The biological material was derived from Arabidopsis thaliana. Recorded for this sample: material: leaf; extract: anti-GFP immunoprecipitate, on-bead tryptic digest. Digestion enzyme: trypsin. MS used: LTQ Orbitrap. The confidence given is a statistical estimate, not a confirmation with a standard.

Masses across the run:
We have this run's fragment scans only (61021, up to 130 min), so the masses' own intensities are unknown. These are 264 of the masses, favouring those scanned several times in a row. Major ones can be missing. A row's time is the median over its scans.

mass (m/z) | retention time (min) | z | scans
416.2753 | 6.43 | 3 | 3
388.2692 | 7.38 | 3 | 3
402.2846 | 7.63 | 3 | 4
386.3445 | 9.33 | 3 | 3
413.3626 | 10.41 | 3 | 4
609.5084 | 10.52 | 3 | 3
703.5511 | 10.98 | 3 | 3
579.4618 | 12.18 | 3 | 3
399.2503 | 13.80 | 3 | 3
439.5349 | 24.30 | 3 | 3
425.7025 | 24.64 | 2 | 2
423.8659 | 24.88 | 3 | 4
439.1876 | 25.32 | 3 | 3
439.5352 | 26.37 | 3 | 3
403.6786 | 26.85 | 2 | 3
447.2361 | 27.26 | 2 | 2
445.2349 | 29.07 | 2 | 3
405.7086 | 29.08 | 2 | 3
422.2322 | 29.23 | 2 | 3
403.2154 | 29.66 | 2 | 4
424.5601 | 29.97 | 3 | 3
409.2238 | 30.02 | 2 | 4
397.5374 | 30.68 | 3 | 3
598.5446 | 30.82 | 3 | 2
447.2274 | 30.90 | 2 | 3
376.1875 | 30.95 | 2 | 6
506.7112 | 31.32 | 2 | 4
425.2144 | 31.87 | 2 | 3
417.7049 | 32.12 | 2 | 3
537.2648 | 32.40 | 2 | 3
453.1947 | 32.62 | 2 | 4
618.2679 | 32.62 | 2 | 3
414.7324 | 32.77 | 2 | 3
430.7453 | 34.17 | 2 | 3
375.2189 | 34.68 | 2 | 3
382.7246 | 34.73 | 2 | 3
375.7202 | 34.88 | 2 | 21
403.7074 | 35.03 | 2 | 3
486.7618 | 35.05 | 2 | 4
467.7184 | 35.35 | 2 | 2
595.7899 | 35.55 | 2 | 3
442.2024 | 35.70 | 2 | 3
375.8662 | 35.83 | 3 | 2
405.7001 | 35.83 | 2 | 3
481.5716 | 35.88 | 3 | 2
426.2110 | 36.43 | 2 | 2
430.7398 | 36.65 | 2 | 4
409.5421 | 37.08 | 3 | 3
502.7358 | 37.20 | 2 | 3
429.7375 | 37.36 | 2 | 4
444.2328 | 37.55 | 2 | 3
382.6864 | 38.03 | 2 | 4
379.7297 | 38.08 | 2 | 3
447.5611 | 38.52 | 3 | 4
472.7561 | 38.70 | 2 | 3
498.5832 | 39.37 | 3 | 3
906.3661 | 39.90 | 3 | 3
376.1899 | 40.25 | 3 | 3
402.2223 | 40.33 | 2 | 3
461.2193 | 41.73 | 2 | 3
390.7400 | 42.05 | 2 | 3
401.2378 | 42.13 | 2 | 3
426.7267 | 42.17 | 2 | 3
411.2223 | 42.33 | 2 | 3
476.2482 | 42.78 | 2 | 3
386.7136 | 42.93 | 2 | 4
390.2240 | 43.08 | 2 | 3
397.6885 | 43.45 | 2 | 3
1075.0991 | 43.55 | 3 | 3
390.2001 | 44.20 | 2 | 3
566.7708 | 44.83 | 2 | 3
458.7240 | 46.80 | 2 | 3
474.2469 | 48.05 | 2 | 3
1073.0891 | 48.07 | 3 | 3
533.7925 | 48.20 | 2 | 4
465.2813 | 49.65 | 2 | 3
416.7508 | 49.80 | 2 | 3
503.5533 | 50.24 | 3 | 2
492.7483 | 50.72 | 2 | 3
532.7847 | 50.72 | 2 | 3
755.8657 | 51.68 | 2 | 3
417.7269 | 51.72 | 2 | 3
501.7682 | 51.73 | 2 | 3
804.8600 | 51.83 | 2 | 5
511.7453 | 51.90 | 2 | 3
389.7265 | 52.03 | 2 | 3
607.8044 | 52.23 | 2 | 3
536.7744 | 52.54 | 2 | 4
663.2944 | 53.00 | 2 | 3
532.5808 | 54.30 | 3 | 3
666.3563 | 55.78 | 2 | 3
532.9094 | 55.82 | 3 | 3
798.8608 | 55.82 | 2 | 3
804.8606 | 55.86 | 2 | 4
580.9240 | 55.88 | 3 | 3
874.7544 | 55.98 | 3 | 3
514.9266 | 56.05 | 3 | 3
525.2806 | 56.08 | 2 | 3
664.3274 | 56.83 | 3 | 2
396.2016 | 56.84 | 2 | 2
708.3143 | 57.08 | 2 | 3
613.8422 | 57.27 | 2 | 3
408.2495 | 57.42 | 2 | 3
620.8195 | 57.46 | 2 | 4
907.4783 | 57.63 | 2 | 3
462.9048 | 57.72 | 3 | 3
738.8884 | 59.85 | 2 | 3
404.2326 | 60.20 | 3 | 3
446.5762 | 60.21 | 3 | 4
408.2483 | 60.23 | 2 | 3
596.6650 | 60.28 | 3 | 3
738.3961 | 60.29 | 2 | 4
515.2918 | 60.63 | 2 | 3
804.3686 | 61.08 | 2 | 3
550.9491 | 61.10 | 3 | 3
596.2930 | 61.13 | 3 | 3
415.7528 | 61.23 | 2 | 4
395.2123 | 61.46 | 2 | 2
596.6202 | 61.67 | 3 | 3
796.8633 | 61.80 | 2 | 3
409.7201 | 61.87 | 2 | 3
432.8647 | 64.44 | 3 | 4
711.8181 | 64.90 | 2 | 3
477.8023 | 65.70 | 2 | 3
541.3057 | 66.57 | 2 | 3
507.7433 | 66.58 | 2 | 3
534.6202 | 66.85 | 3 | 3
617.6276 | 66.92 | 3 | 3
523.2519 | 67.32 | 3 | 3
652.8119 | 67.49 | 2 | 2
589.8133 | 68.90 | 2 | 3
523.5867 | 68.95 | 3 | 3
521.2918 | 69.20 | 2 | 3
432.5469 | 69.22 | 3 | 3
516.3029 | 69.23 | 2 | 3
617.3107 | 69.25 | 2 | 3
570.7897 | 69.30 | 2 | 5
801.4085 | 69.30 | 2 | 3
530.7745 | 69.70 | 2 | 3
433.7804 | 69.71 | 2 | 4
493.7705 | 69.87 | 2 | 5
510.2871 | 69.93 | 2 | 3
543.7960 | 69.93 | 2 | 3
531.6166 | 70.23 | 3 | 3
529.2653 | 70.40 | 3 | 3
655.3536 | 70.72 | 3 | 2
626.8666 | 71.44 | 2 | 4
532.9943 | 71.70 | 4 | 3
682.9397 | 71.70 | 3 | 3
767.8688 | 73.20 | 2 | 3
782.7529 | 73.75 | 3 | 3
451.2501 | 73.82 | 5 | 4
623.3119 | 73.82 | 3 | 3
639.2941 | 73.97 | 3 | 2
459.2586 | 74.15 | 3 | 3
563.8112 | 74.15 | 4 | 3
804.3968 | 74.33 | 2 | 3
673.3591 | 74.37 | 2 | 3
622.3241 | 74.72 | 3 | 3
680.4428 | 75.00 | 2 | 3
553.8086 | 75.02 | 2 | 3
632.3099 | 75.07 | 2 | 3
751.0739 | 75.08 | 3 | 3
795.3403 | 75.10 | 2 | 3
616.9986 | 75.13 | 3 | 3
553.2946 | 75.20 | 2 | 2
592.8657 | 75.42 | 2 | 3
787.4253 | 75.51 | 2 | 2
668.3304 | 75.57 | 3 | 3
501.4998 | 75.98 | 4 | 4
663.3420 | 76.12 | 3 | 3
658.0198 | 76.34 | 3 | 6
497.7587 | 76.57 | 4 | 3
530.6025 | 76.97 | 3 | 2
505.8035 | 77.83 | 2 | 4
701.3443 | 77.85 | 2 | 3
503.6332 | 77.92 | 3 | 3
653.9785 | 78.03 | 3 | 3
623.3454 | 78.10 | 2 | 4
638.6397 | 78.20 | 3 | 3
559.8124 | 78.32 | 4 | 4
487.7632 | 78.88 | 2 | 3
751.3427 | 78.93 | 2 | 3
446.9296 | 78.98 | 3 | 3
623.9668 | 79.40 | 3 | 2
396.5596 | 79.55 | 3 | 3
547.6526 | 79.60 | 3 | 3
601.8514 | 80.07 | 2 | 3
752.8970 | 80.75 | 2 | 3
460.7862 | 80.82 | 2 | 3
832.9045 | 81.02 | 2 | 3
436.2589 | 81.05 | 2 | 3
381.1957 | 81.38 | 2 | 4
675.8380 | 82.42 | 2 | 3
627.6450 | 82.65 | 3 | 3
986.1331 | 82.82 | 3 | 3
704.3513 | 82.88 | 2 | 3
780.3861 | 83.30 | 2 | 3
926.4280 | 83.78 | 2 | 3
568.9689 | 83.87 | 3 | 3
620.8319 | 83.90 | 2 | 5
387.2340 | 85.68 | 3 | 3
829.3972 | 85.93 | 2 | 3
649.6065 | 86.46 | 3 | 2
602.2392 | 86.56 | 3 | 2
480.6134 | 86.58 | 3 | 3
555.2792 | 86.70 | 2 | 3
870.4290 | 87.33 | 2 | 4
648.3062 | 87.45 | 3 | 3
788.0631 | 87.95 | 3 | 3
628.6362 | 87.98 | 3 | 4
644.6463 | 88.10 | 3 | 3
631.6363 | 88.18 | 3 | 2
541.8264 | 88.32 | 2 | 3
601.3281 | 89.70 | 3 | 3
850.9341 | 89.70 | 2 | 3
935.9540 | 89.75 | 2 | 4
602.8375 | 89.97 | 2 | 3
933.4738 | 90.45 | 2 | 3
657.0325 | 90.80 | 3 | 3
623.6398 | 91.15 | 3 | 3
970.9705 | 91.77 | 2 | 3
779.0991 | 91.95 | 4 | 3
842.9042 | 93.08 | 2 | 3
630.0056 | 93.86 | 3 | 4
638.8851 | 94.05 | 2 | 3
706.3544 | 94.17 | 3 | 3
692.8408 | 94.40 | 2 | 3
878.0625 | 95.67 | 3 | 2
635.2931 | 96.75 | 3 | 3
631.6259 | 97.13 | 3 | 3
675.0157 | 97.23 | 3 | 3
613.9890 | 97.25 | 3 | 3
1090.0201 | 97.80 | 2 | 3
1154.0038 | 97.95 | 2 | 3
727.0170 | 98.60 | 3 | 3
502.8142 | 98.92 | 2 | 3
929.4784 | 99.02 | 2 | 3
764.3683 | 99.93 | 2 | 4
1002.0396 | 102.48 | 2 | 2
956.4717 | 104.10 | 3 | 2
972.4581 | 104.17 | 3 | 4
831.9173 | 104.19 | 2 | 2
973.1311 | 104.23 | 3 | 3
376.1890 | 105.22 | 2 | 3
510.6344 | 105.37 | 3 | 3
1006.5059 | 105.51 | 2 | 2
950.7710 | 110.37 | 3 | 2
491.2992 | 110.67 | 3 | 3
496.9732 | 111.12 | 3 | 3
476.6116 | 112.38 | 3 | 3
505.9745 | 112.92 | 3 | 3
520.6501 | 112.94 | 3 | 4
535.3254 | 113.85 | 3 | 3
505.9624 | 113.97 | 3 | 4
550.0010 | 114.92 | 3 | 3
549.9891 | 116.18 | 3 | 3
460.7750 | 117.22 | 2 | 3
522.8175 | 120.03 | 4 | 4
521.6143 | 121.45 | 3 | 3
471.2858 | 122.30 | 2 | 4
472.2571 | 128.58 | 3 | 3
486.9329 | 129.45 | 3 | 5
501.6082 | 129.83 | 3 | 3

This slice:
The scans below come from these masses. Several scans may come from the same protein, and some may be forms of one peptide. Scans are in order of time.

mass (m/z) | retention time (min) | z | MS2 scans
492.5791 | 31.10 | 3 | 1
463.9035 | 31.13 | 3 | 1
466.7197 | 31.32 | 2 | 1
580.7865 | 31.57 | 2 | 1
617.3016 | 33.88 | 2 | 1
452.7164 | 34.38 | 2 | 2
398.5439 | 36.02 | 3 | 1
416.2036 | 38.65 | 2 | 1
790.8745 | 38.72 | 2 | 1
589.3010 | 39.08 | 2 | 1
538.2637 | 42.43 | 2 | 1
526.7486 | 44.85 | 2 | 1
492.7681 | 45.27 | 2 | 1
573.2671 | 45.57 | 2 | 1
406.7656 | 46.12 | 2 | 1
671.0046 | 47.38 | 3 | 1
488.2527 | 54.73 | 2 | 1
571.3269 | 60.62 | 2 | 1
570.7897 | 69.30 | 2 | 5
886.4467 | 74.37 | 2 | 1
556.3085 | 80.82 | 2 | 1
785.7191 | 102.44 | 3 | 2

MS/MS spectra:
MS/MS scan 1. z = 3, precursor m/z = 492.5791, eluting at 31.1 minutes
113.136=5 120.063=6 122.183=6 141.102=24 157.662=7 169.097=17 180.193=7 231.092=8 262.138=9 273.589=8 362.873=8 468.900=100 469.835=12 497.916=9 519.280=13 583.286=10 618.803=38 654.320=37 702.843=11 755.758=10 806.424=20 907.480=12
Candidate: APAAEETTSVKEDK
Estimated confidence: high, 99%
Lower-ranked matches: -
Peak labels:
- y2 +DK, 262.138
- y4 +KE, 519.280
- y7 +TSV, 806.424
- y8 +T, 907.480
- y10^2+ +EE, 583.286
- y11^2+ +A, 618.803
- y12^2+ +A, 654.320
- y13^2+ +P, 702.843
- y13^3+, 468.900
- b2 +AP, 169.097
- a2, 141.102

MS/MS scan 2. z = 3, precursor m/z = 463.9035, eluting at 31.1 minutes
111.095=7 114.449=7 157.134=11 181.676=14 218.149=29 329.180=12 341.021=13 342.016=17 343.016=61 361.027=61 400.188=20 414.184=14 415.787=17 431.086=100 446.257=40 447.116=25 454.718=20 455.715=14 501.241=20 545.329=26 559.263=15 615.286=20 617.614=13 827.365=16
Candidate: RTQDGGTEVVEAK
Estimated confidence: fairly high, 90%
Lower-ranked matches: -
Peak labels:
- y2 +AK, 218.149
- y4 +VE, 446.257
- y5 +V, 545.329
- b4, 501.241
- b6 +GG, 615.286
- y3-H2O, 329.180
- b8-H2O, 827.365
- b8-H2O^2+, 414.184

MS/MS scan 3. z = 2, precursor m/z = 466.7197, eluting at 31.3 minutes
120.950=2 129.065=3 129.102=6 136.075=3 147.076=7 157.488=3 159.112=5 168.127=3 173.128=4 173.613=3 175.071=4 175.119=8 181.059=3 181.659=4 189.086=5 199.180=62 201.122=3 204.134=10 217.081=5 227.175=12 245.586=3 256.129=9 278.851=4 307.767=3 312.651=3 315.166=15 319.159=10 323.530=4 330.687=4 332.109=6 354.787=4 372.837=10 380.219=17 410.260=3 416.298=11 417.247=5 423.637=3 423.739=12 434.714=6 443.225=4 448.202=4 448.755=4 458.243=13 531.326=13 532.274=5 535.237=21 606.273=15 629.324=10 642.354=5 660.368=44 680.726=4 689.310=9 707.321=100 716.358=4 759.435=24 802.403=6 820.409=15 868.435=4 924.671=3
Candidate: ESSPDEIR
Estimated confidence: fairly high, 90%
Lower-ranked matches: -
Peak labels:
- y1 +R, 175.119
- y3 +EI, 417.247
- y4 +D, 532.274
- y5 +P, 629.324
- y5^2+, 315.166
- y6 +S, 716.358
- b2 +ES, 217.081
- a2, 189.086

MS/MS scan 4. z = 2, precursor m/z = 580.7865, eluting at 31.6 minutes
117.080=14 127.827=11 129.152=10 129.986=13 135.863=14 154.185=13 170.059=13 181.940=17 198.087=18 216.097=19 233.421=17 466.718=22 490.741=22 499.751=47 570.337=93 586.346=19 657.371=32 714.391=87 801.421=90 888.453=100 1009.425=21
Candidate: GSQSSGSPINAR
Estimated confidence: fairly high, 90%
Lower-ranked matches: -
Peak labels:
- y5, 570.337
- y6 +S, 657.371
- y7 +G, 714.391
- y8 +S, 801.421
- y9 +S, 888.453
- y10-H2O^2+, 499.751
- internal SQ-H2O, 198.087
- internal SQ, 216.097

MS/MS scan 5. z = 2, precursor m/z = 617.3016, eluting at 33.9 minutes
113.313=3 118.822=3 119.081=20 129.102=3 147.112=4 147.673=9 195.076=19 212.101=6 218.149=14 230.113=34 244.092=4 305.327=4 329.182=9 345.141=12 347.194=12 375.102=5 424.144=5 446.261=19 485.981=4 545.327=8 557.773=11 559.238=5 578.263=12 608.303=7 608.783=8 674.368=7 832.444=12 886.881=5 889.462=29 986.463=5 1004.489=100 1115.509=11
Against scan 2, the neutral mass is about 156.10 Da lighter. The peaks in common include scan 2's y2, y4 and y5. Shifted by that mass: that scan's b4 to 345.141 (b3 here).
Candidate: TQDGGTEVVEAK
Estimated confidence: high, 99%
Lower-ranked matches: -
Peak labels:
- y1 +K, 147.112
- y2 +A, 218.149
- y3 +E, 347.194
- y4 +V, 446.261
- y5 +V, 545.327
- y6 +E, 674.368
- y8 +GT, 832.444
- y9 +G, 889.462
- y10 +D, 1004.489
- b2 +TQ, 230.113
- b3 +D, 345.141
- y1-H2O, 129.102
- y3-H2O, 329.182
- y11-NH3, 1115.509
- y11-H2O^2+, 557.773
- b2-H2O, 212.101
- precursor-NH3^2+, 608.783
- internal QD, 244.092

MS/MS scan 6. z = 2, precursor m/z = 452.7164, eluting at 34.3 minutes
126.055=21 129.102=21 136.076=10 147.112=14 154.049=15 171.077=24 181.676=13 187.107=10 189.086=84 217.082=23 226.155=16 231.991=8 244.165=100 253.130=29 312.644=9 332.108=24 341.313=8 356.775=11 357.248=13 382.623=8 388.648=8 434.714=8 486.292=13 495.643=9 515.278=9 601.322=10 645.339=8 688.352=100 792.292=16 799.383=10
Candidate: SESDELPK
Estimated confidence: high, 99%
Lower-ranked matches: -
Peak labels:
- y1 +K, 147.112
- y2 +P, 244.165
- y3 +L, 357.248
- y4 +E, 486.292
- y5 +D, 601.322
- y6 +S, 688.352
- b2 +SE, 217.082
- y1-H2O, 129.102
- y2-H2O, 226.155
- y7-H2O, 799.383
- a2, 189.086
- internal ESD, 332.108

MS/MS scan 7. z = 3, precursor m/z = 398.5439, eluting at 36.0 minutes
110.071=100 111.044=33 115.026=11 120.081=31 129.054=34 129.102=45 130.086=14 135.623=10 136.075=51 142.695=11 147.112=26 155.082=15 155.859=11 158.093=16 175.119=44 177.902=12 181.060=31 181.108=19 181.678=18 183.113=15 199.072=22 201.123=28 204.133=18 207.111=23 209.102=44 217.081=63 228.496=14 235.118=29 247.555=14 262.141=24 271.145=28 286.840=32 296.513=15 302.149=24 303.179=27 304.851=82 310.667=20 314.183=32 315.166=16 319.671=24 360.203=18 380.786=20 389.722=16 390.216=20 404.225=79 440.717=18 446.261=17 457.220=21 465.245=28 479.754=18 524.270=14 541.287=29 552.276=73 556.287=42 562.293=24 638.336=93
Candidate: HATFVPHTAGR
Estimated confidence: high, 99%
Lower-ranked matches: -
Peak labels:
- y1 +R, 175.119
- y3 +AG, 303.179
- y4 +T, 404.225
- y5 +H, 541.287
- y5^2+, 271.145
- y6 +P, 638.336
- y6^2+, 319.671
- b2 +HA, 209.102
- b4 +TF, 457.220
- b5 +V, 556.287
- y1-NH3, 158.093
- y5-H2O^2+, 262.141
- y6-H2O^2+, 310.667
- y7-H2O^2+, 360.203
- a2, 181.108
- imm. H, 110.071
- imm. F, 120.081

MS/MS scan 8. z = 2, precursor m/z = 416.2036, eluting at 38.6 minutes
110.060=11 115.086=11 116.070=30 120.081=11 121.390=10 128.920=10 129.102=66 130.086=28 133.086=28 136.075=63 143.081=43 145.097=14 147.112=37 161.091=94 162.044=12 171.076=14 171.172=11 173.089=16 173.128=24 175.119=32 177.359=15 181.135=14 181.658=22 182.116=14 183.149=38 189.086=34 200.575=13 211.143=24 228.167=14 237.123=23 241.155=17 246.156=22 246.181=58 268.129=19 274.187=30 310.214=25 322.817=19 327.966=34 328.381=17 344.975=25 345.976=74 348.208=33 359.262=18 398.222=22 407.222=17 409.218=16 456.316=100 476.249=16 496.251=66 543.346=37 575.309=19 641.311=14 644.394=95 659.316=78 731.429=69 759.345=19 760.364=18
Candidate: ATYSSFR
Estimated confidence: fairly high, 95%
Lower-ranked matches: -
Peak labels:
- y1 +R, 175.119
- y3 +SF, 409.218
- y4 +S, 496.251
- y5 +Y, 659.316
- y6 +T, 760.364
- b2 +AT, 173.089
- y5-H2O, 641.311
- a2, 145.097
- imm. F, 120.081
- imm. Y, 136.075

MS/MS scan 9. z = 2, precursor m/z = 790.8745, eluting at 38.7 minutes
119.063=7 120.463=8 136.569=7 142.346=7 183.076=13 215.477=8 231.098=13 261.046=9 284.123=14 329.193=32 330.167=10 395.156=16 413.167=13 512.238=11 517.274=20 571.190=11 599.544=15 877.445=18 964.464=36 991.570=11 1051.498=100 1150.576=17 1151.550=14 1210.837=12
Candidate: EATEVSSSSSVSTPGR
Estimated confidence: fairly high, 90%
Lower-ranked matches: -
Peak labels:
- y3 +PGR, 329.193
- y5 +ST, 517.274
- y9, 877.445
- y10 +S, 964.464
- y11 +S, 1051.498
- y12 +V, 1150.576
- b2-H2O, 183.076
- b3-H2O, 284.123
- b4-H2O, 413.167
- b5-H2O, 512.238
- internal TE, 231.098
- internal TEV, 330.167

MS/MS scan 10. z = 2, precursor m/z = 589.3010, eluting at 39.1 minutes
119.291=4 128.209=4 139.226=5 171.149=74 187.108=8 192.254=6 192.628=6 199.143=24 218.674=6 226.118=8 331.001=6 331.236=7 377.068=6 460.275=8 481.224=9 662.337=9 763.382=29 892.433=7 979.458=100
Candidate: VVSETSDELAK
Estimated confidence: high, 99%
Lower-ranked matches: -
Peak labels:
- y3 +LAK, 331.236
- y4 +E, 460.275
- y6 +SD, 662.337
- y7 +T, 763.382
- y8 +E, 892.433
- y9 +S, 979.458
- b2 +VV, 199.143
- y9-H2O^2+, 481.224
- a2, 171.149
- internal VS, 187.108

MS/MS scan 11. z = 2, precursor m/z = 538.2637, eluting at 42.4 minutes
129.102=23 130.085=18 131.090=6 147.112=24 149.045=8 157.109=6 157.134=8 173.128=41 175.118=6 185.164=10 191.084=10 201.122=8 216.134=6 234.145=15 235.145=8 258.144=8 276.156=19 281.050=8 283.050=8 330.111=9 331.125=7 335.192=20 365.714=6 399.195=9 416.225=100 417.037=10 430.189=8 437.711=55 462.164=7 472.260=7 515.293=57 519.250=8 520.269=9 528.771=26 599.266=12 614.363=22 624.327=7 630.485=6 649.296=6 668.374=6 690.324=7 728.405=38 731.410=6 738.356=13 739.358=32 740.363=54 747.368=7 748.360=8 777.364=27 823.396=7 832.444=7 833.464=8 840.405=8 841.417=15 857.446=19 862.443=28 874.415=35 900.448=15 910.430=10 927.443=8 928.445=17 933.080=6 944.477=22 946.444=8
Candidate: MSENVVPSGR
Estimated confidence: high, 99%
Lower-ranked matches: -
Peak labels:
- y1 +R, 175.118
- y4 +PSG, 416.225
- y5 +V, 515.293
- y6 +V, 614.363
- y7 +N, 728.405
- y8 +E, 857.446
- y9 +S, 944.477
- b4, 462.164
- y1-H2O, 157.109
- y4-NH3, 399.195
- y9-NH3, 927.443
- b3-H2O, 330.111
- a2, 191.084
- internal SEN, 331.125
- internal SENV, 430.189

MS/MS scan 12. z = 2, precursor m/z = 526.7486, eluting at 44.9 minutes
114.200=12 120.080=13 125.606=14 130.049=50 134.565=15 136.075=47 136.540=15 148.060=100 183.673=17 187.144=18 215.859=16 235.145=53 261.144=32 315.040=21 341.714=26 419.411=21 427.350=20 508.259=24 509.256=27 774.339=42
Candidate: not identified

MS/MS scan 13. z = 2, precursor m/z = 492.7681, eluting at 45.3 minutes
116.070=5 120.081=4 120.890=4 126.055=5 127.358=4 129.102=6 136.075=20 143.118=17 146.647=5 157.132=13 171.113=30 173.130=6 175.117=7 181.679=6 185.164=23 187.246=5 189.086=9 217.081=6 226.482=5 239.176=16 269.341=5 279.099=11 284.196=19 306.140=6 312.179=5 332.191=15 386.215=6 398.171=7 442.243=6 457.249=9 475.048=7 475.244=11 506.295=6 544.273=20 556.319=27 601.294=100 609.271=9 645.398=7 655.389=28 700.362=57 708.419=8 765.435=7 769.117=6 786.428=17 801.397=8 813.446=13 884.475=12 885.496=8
Candidate: TPMVVANPR
Estimated confidence: high, 99%
Lower-ranked matches: -
Peak labels:
- y1 +R, 175.117
- y3 +NP, 386.215
- y4 +A, 457.249
- y5 +V, 556.319
- y6 +V, 655.389
- y7 +M, 786.428
- y8^2+ +P, 442.243
- a2, 171.113

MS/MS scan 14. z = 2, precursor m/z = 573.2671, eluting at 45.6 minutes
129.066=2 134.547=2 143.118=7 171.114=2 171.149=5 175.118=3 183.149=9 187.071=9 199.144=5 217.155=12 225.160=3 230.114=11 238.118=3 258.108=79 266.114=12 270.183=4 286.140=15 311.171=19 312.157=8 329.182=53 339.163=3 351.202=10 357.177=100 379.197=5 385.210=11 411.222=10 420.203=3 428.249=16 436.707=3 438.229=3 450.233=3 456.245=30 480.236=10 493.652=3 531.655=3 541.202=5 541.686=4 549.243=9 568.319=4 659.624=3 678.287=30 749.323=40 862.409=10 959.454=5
Candidate: EGPLAEENMR
Estimated confidence: high, 99%
Lower-ranked matches: -
Peak labels:
- y1 +R, 175.118
- y3 +NM, 420.203
- y4 +E, 549.243
- y5 +E, 678.287
- y6 +A, 749.323
- y7 +L, 862.409
- y8 +P, 959.454
- y8^2+, 480.236
- b2 +EG, 187.071
- b3-H2O, 266.114
- b4-H2O, 379.197
- b5-H2O, 450.233
- internal PLAE, 411.222

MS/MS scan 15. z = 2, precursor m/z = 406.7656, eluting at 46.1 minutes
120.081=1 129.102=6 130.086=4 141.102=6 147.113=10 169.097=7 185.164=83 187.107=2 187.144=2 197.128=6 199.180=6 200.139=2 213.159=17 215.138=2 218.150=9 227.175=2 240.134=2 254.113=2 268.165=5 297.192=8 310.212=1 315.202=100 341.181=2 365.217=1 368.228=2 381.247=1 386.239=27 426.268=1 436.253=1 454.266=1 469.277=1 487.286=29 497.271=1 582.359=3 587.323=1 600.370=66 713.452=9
Candidate: VIITAPAK
Estimated confidence: high, 99%
Lower-ranked matches: -
Peak labels:
- y1 +K, 147.113
- y2 +A, 218.150
- y3 +P, 315.202
- y4 +A, 386.239
- y5 +T, 487.286
- y6 +I, 600.370
- y7 +I, 713.452
- b2 +VI, 213.159
- y1-H2O, 129.102
- y1-NH3, 130.086
- y2-H2O, 200.139
- y3-H2O, 297.192
- y4-H2O, 368.228
- y5-H2O, 469.277
- y6-H2O, 582.359
- a2, 185.164
- internal AP-CO, 141.102
- internal AP, 169.097
- internal IT-CO, 187.144
- internal IT-H2O, 197.128
- internal II-CO, 199.180
- internal IT, 215.138
- internal II, 227.175
- internal APA, 240.134
- internal TAPA, 341.181

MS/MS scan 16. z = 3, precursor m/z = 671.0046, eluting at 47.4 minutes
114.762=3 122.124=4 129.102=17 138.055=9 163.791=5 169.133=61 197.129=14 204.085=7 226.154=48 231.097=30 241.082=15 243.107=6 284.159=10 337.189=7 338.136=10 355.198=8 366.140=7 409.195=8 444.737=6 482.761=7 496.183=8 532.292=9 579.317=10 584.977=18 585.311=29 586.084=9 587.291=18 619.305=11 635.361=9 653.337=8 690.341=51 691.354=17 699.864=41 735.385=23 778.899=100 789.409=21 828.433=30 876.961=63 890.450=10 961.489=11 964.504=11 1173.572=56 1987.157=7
Candidate: EEPVSAPKPDATVAQNTEK
Estimated confidence: high, 99%
Lower-ranked matches: -
Peak labels:
- y5, 619.305
- y6 +A, 690.341
- y7 +V, 789.409
- y8 +T, 890.450
- y9 +A, 961.489
- y11 +PD, 1173.572
- y11^2+, 587.291
- y13^2+ +PK, 699.864
- y14^2+ +A, 735.385
- y15^2+ +S, 778.899
- y16^2+ +V, 828.433
- y17^2+ +P, 876.961
- y17^3+, 584.977
- y1-H2O, 129.102
- y13-NH3^2+, 691.354
- b2-H2O, 241.082
- b3-H2O, 338.136
- a2, 231.097
- internal PV-CO, 169.133
- internal PV, 197.129
- internal PK, 226.154
- internal QN, 243.107
- internal PVS, 284.159
- internal PVSA, 355.198
- y17^3+ isotope, 585.311

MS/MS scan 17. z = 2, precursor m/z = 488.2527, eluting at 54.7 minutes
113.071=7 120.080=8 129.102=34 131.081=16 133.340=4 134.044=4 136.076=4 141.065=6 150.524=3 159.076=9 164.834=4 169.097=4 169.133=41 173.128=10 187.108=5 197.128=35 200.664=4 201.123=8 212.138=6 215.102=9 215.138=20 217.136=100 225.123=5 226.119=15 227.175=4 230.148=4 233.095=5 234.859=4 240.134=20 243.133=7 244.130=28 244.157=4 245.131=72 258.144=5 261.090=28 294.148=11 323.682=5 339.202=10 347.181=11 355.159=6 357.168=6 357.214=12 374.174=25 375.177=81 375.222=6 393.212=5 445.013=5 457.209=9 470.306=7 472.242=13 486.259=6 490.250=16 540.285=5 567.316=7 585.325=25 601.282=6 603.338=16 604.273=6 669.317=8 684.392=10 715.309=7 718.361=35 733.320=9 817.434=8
Candidate: KEDLDLDK
Estimated confidence: fairly high, 95%
Lower-ranked matches: -
Peak labels:
- y3 +LDK, 375.222
- y4 +D, 490.250
- y5 +L, 603.338
- y6 +D, 718.361
- b2 +KE, 258.144
- b4 +DL, 486.259
- b5 +D, 601.282
- y1-H2O, 129.102
- y2-H2O, 244.130
- y3-H2O, 357.214
- y4-H2O, 472.242
- y5-H2O, 585.325
- b2-H2O, 240.134
- b3-H2O, 355.159
- a2, 230.148

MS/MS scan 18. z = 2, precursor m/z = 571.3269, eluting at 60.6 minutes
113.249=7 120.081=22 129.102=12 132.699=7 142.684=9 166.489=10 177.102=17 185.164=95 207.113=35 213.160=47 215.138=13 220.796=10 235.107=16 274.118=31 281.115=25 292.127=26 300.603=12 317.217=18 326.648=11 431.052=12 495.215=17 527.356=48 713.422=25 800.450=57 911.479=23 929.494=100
Candidate: VLESGEPIGLK
Estimated confidence: high, 99%
Lower-ranked matches: -
Peak labels:
- y3 +GLK, 317.217
- y5 +PI, 527.356
- y7 +GE, 713.422
- y8 +S, 800.450
- y9 +E, 929.494
- b2 +VL, 213.160
- y1-H2O, 129.102
- y9-H2O, 911.479
- a2, 185.164

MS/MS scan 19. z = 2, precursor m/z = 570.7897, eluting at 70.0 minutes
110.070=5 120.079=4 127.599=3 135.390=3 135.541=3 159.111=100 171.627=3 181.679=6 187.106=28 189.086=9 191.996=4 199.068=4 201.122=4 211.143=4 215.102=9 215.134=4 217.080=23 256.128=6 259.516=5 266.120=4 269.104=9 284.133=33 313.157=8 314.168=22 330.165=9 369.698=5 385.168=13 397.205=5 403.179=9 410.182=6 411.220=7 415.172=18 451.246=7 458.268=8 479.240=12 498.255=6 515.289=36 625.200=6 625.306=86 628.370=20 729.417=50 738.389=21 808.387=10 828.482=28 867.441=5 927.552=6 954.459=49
Candidate: SVSELPIMHQ
Estimated confidence: high, 99%
Lower-ranked matches: -
Peak labels:
- y2 +HQ, 284.133
- y3 +M, 415.172
- y5 +PI, 625.306
- y5^2+, 313.157
- y6 +L, 738.389
- y6^2+, 369.698
- y8 +SE, 954.459
- b2 +SV, 187.106
- b4 +SE, 403.179
- y2-H2O, 266.120
- b3-H2O, 256.128
- b4-H2O, 385.168
- b5-H2O, 498.255
- a2, 159.111
- internal SE-CO, 189.086
- internal SE-H2O, 199.068
- internal LP, 211.143
- internal SE, 217.080
- internal MH, 269.104
- internal SEL, 330.165
- internal PIMH, 479.240
- imm. H, 110.070

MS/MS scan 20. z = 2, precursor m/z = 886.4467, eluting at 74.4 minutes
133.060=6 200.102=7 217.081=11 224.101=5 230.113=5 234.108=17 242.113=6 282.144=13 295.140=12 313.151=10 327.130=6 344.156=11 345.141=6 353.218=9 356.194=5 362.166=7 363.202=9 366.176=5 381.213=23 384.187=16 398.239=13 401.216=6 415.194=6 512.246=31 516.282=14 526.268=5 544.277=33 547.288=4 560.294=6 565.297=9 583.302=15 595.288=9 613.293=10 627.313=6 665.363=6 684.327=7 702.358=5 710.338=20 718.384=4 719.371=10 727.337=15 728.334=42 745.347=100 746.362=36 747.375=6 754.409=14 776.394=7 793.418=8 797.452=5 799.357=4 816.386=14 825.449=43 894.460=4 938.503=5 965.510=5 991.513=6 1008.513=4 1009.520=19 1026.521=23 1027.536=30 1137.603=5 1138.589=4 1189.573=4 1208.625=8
Candidate: TTPPSVYPLAPGSAAQTN
Estimated confidence: fairly high, 90%
Lower-ranked matches: -
Peak labels:
- y1 +N, 133.060
- y2 +T, 234.108
- y3 +Q, 362.166
- y8, 745.347
- y9 +A, 816.386
- y11 +PL, 1026.521
- y12 +Y, 1189.573
- b6, 583.302
- b7 +Y, 746.362
- b10 +PLA, 1027.536
- y2-NH3, 217.081
- y3-H2O, 344.156
- y3-NH3, 345.141
- y4-H2O, 415.194
- y8-H2O, 727.337
- y8-NH3, 728.334
- y9-NH3, 799.357
- y11-H2O, 1008.513
- b3-H2O, 282.144
- b6-H2O, 565.297
- b9-H2O, 938.503
- b10-H2O, 1009.520
- internal AQ, 200.102
- internal PGS-H2O, 224.101
- internal QT, 230.113
- internal PGS, 242.113
- internal APGS, 313.151
- internal PPSV, 381.213
- internal PGSAA, 384.187
- internal PGSAAQ, 512.246
- internal PPSVY, 544.277

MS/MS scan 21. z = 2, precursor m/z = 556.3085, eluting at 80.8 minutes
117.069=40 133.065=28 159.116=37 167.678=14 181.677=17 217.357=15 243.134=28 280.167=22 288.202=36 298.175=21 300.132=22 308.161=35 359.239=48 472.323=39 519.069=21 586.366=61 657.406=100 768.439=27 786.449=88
Candidate: (-17.03)-QTIEANLALR
Estimated confidence: high, 99%
Lower-ranked matches: -
Peak labels:
- y2 +LR, 288.202
- y3 +A, 359.239
- y4 +L, 472.323
- y5 +N, 586.366
- y6 +A, 657.406
- y7 +E, 786.449
- y7-H2O, 768.439
- b3-H2O, 308.161
- a3, 298.175
- internal IE, 243.134

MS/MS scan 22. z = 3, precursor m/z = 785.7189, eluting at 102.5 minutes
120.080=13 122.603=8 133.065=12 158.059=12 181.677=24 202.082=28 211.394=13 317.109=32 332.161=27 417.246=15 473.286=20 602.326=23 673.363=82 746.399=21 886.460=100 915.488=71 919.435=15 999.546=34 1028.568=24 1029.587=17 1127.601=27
Candidate: NSDIDPQEAQQTLEIAEANLR
Estimated confidence: fairly high, 90%
Lower-ranked matches: -
Peak labels:
- y4, 473.286
- y5 +E, 602.326
- y6 +A, 673.363
- y8 +EI, 915.488
- y9 +L, 1028.568
- b2 +NS, 202.082
- b3 +D, 317.109

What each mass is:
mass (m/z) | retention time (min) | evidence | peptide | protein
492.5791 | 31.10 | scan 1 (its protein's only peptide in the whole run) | APAAEETTSVKEDK | P23-1 (rests on one peptide)
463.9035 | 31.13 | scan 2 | RTQDGGTEVVEAK | At1g53240 (or a close relative)
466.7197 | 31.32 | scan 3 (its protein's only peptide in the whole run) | ESSPDEIR | JJJ1 (rests on one peptide)
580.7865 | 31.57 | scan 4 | GSQSSGSPINAR | SEC5A
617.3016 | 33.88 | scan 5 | TQDGGTEVVEAK | At1g53240 (or a close relative)
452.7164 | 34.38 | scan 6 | SESDELPK | PHOT1
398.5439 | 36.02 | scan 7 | HATFVPHTAGR | RPS5A (or a close relative)
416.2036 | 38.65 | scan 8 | ATYSSFR | SEC5A
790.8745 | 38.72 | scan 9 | EATEVSSSSSVSTPGR | hypothetical protein (A0A654EN28)
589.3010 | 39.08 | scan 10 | VVSETSDELAK | a variant or close relative of LHCB5
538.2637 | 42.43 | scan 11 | MSENVVPSGR | PHOT1
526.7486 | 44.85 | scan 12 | unknown | -
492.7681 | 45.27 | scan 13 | TPMVVANPR | Uncharacterized protein At2g31800 (Q9SKC0)
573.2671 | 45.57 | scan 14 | EGPLAEENMR | LOS1
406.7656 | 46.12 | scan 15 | VIITAPAK | GAPB
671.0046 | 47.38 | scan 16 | EEPVSAPKPDATVAQNTEK | PPI1
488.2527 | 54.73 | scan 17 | KEDLDLDK | a variant or close relative of TIC214
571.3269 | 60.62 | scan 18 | VLESGEPIGLK | PHOT1
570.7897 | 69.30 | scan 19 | SVSELPIMHQ | -
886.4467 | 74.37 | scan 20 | TTPPSVYPLAPGSAAQTN | -
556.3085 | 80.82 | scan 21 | (-17.03)-QTIEANLALR | atpE
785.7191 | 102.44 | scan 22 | NSDIDPQEAQQTLEIAEANLR | atpE

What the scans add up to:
- Scans 2 and 5: 2 peptides of Malate dehydrogenase 1, mitochondrial (At1g53240, Q9ZP06). These scans cover residues 234-246 of its 341 residues. Each could also come from a close relative.
- Scans 4 and 8: 2 peptides of Exocyst complex component SEC5A (SEC5A, Q8S3U9). These scans cover residues 1057-1063 and 1075-1086 of its 1090 residues.
- Scans 6, 11 and 18: 3 peptides of Phototropin-1 (PHOT1, O48963). These scans cover residues 362-369, 375-384 and 651-661 of its 996 residues.
- Scans 21 and 22: 2 peptides of ATP synthase epsilon chain, chloroplastic (atpE, P09468). These scans cover residues 84-104 and 111-120 of its 132 residues.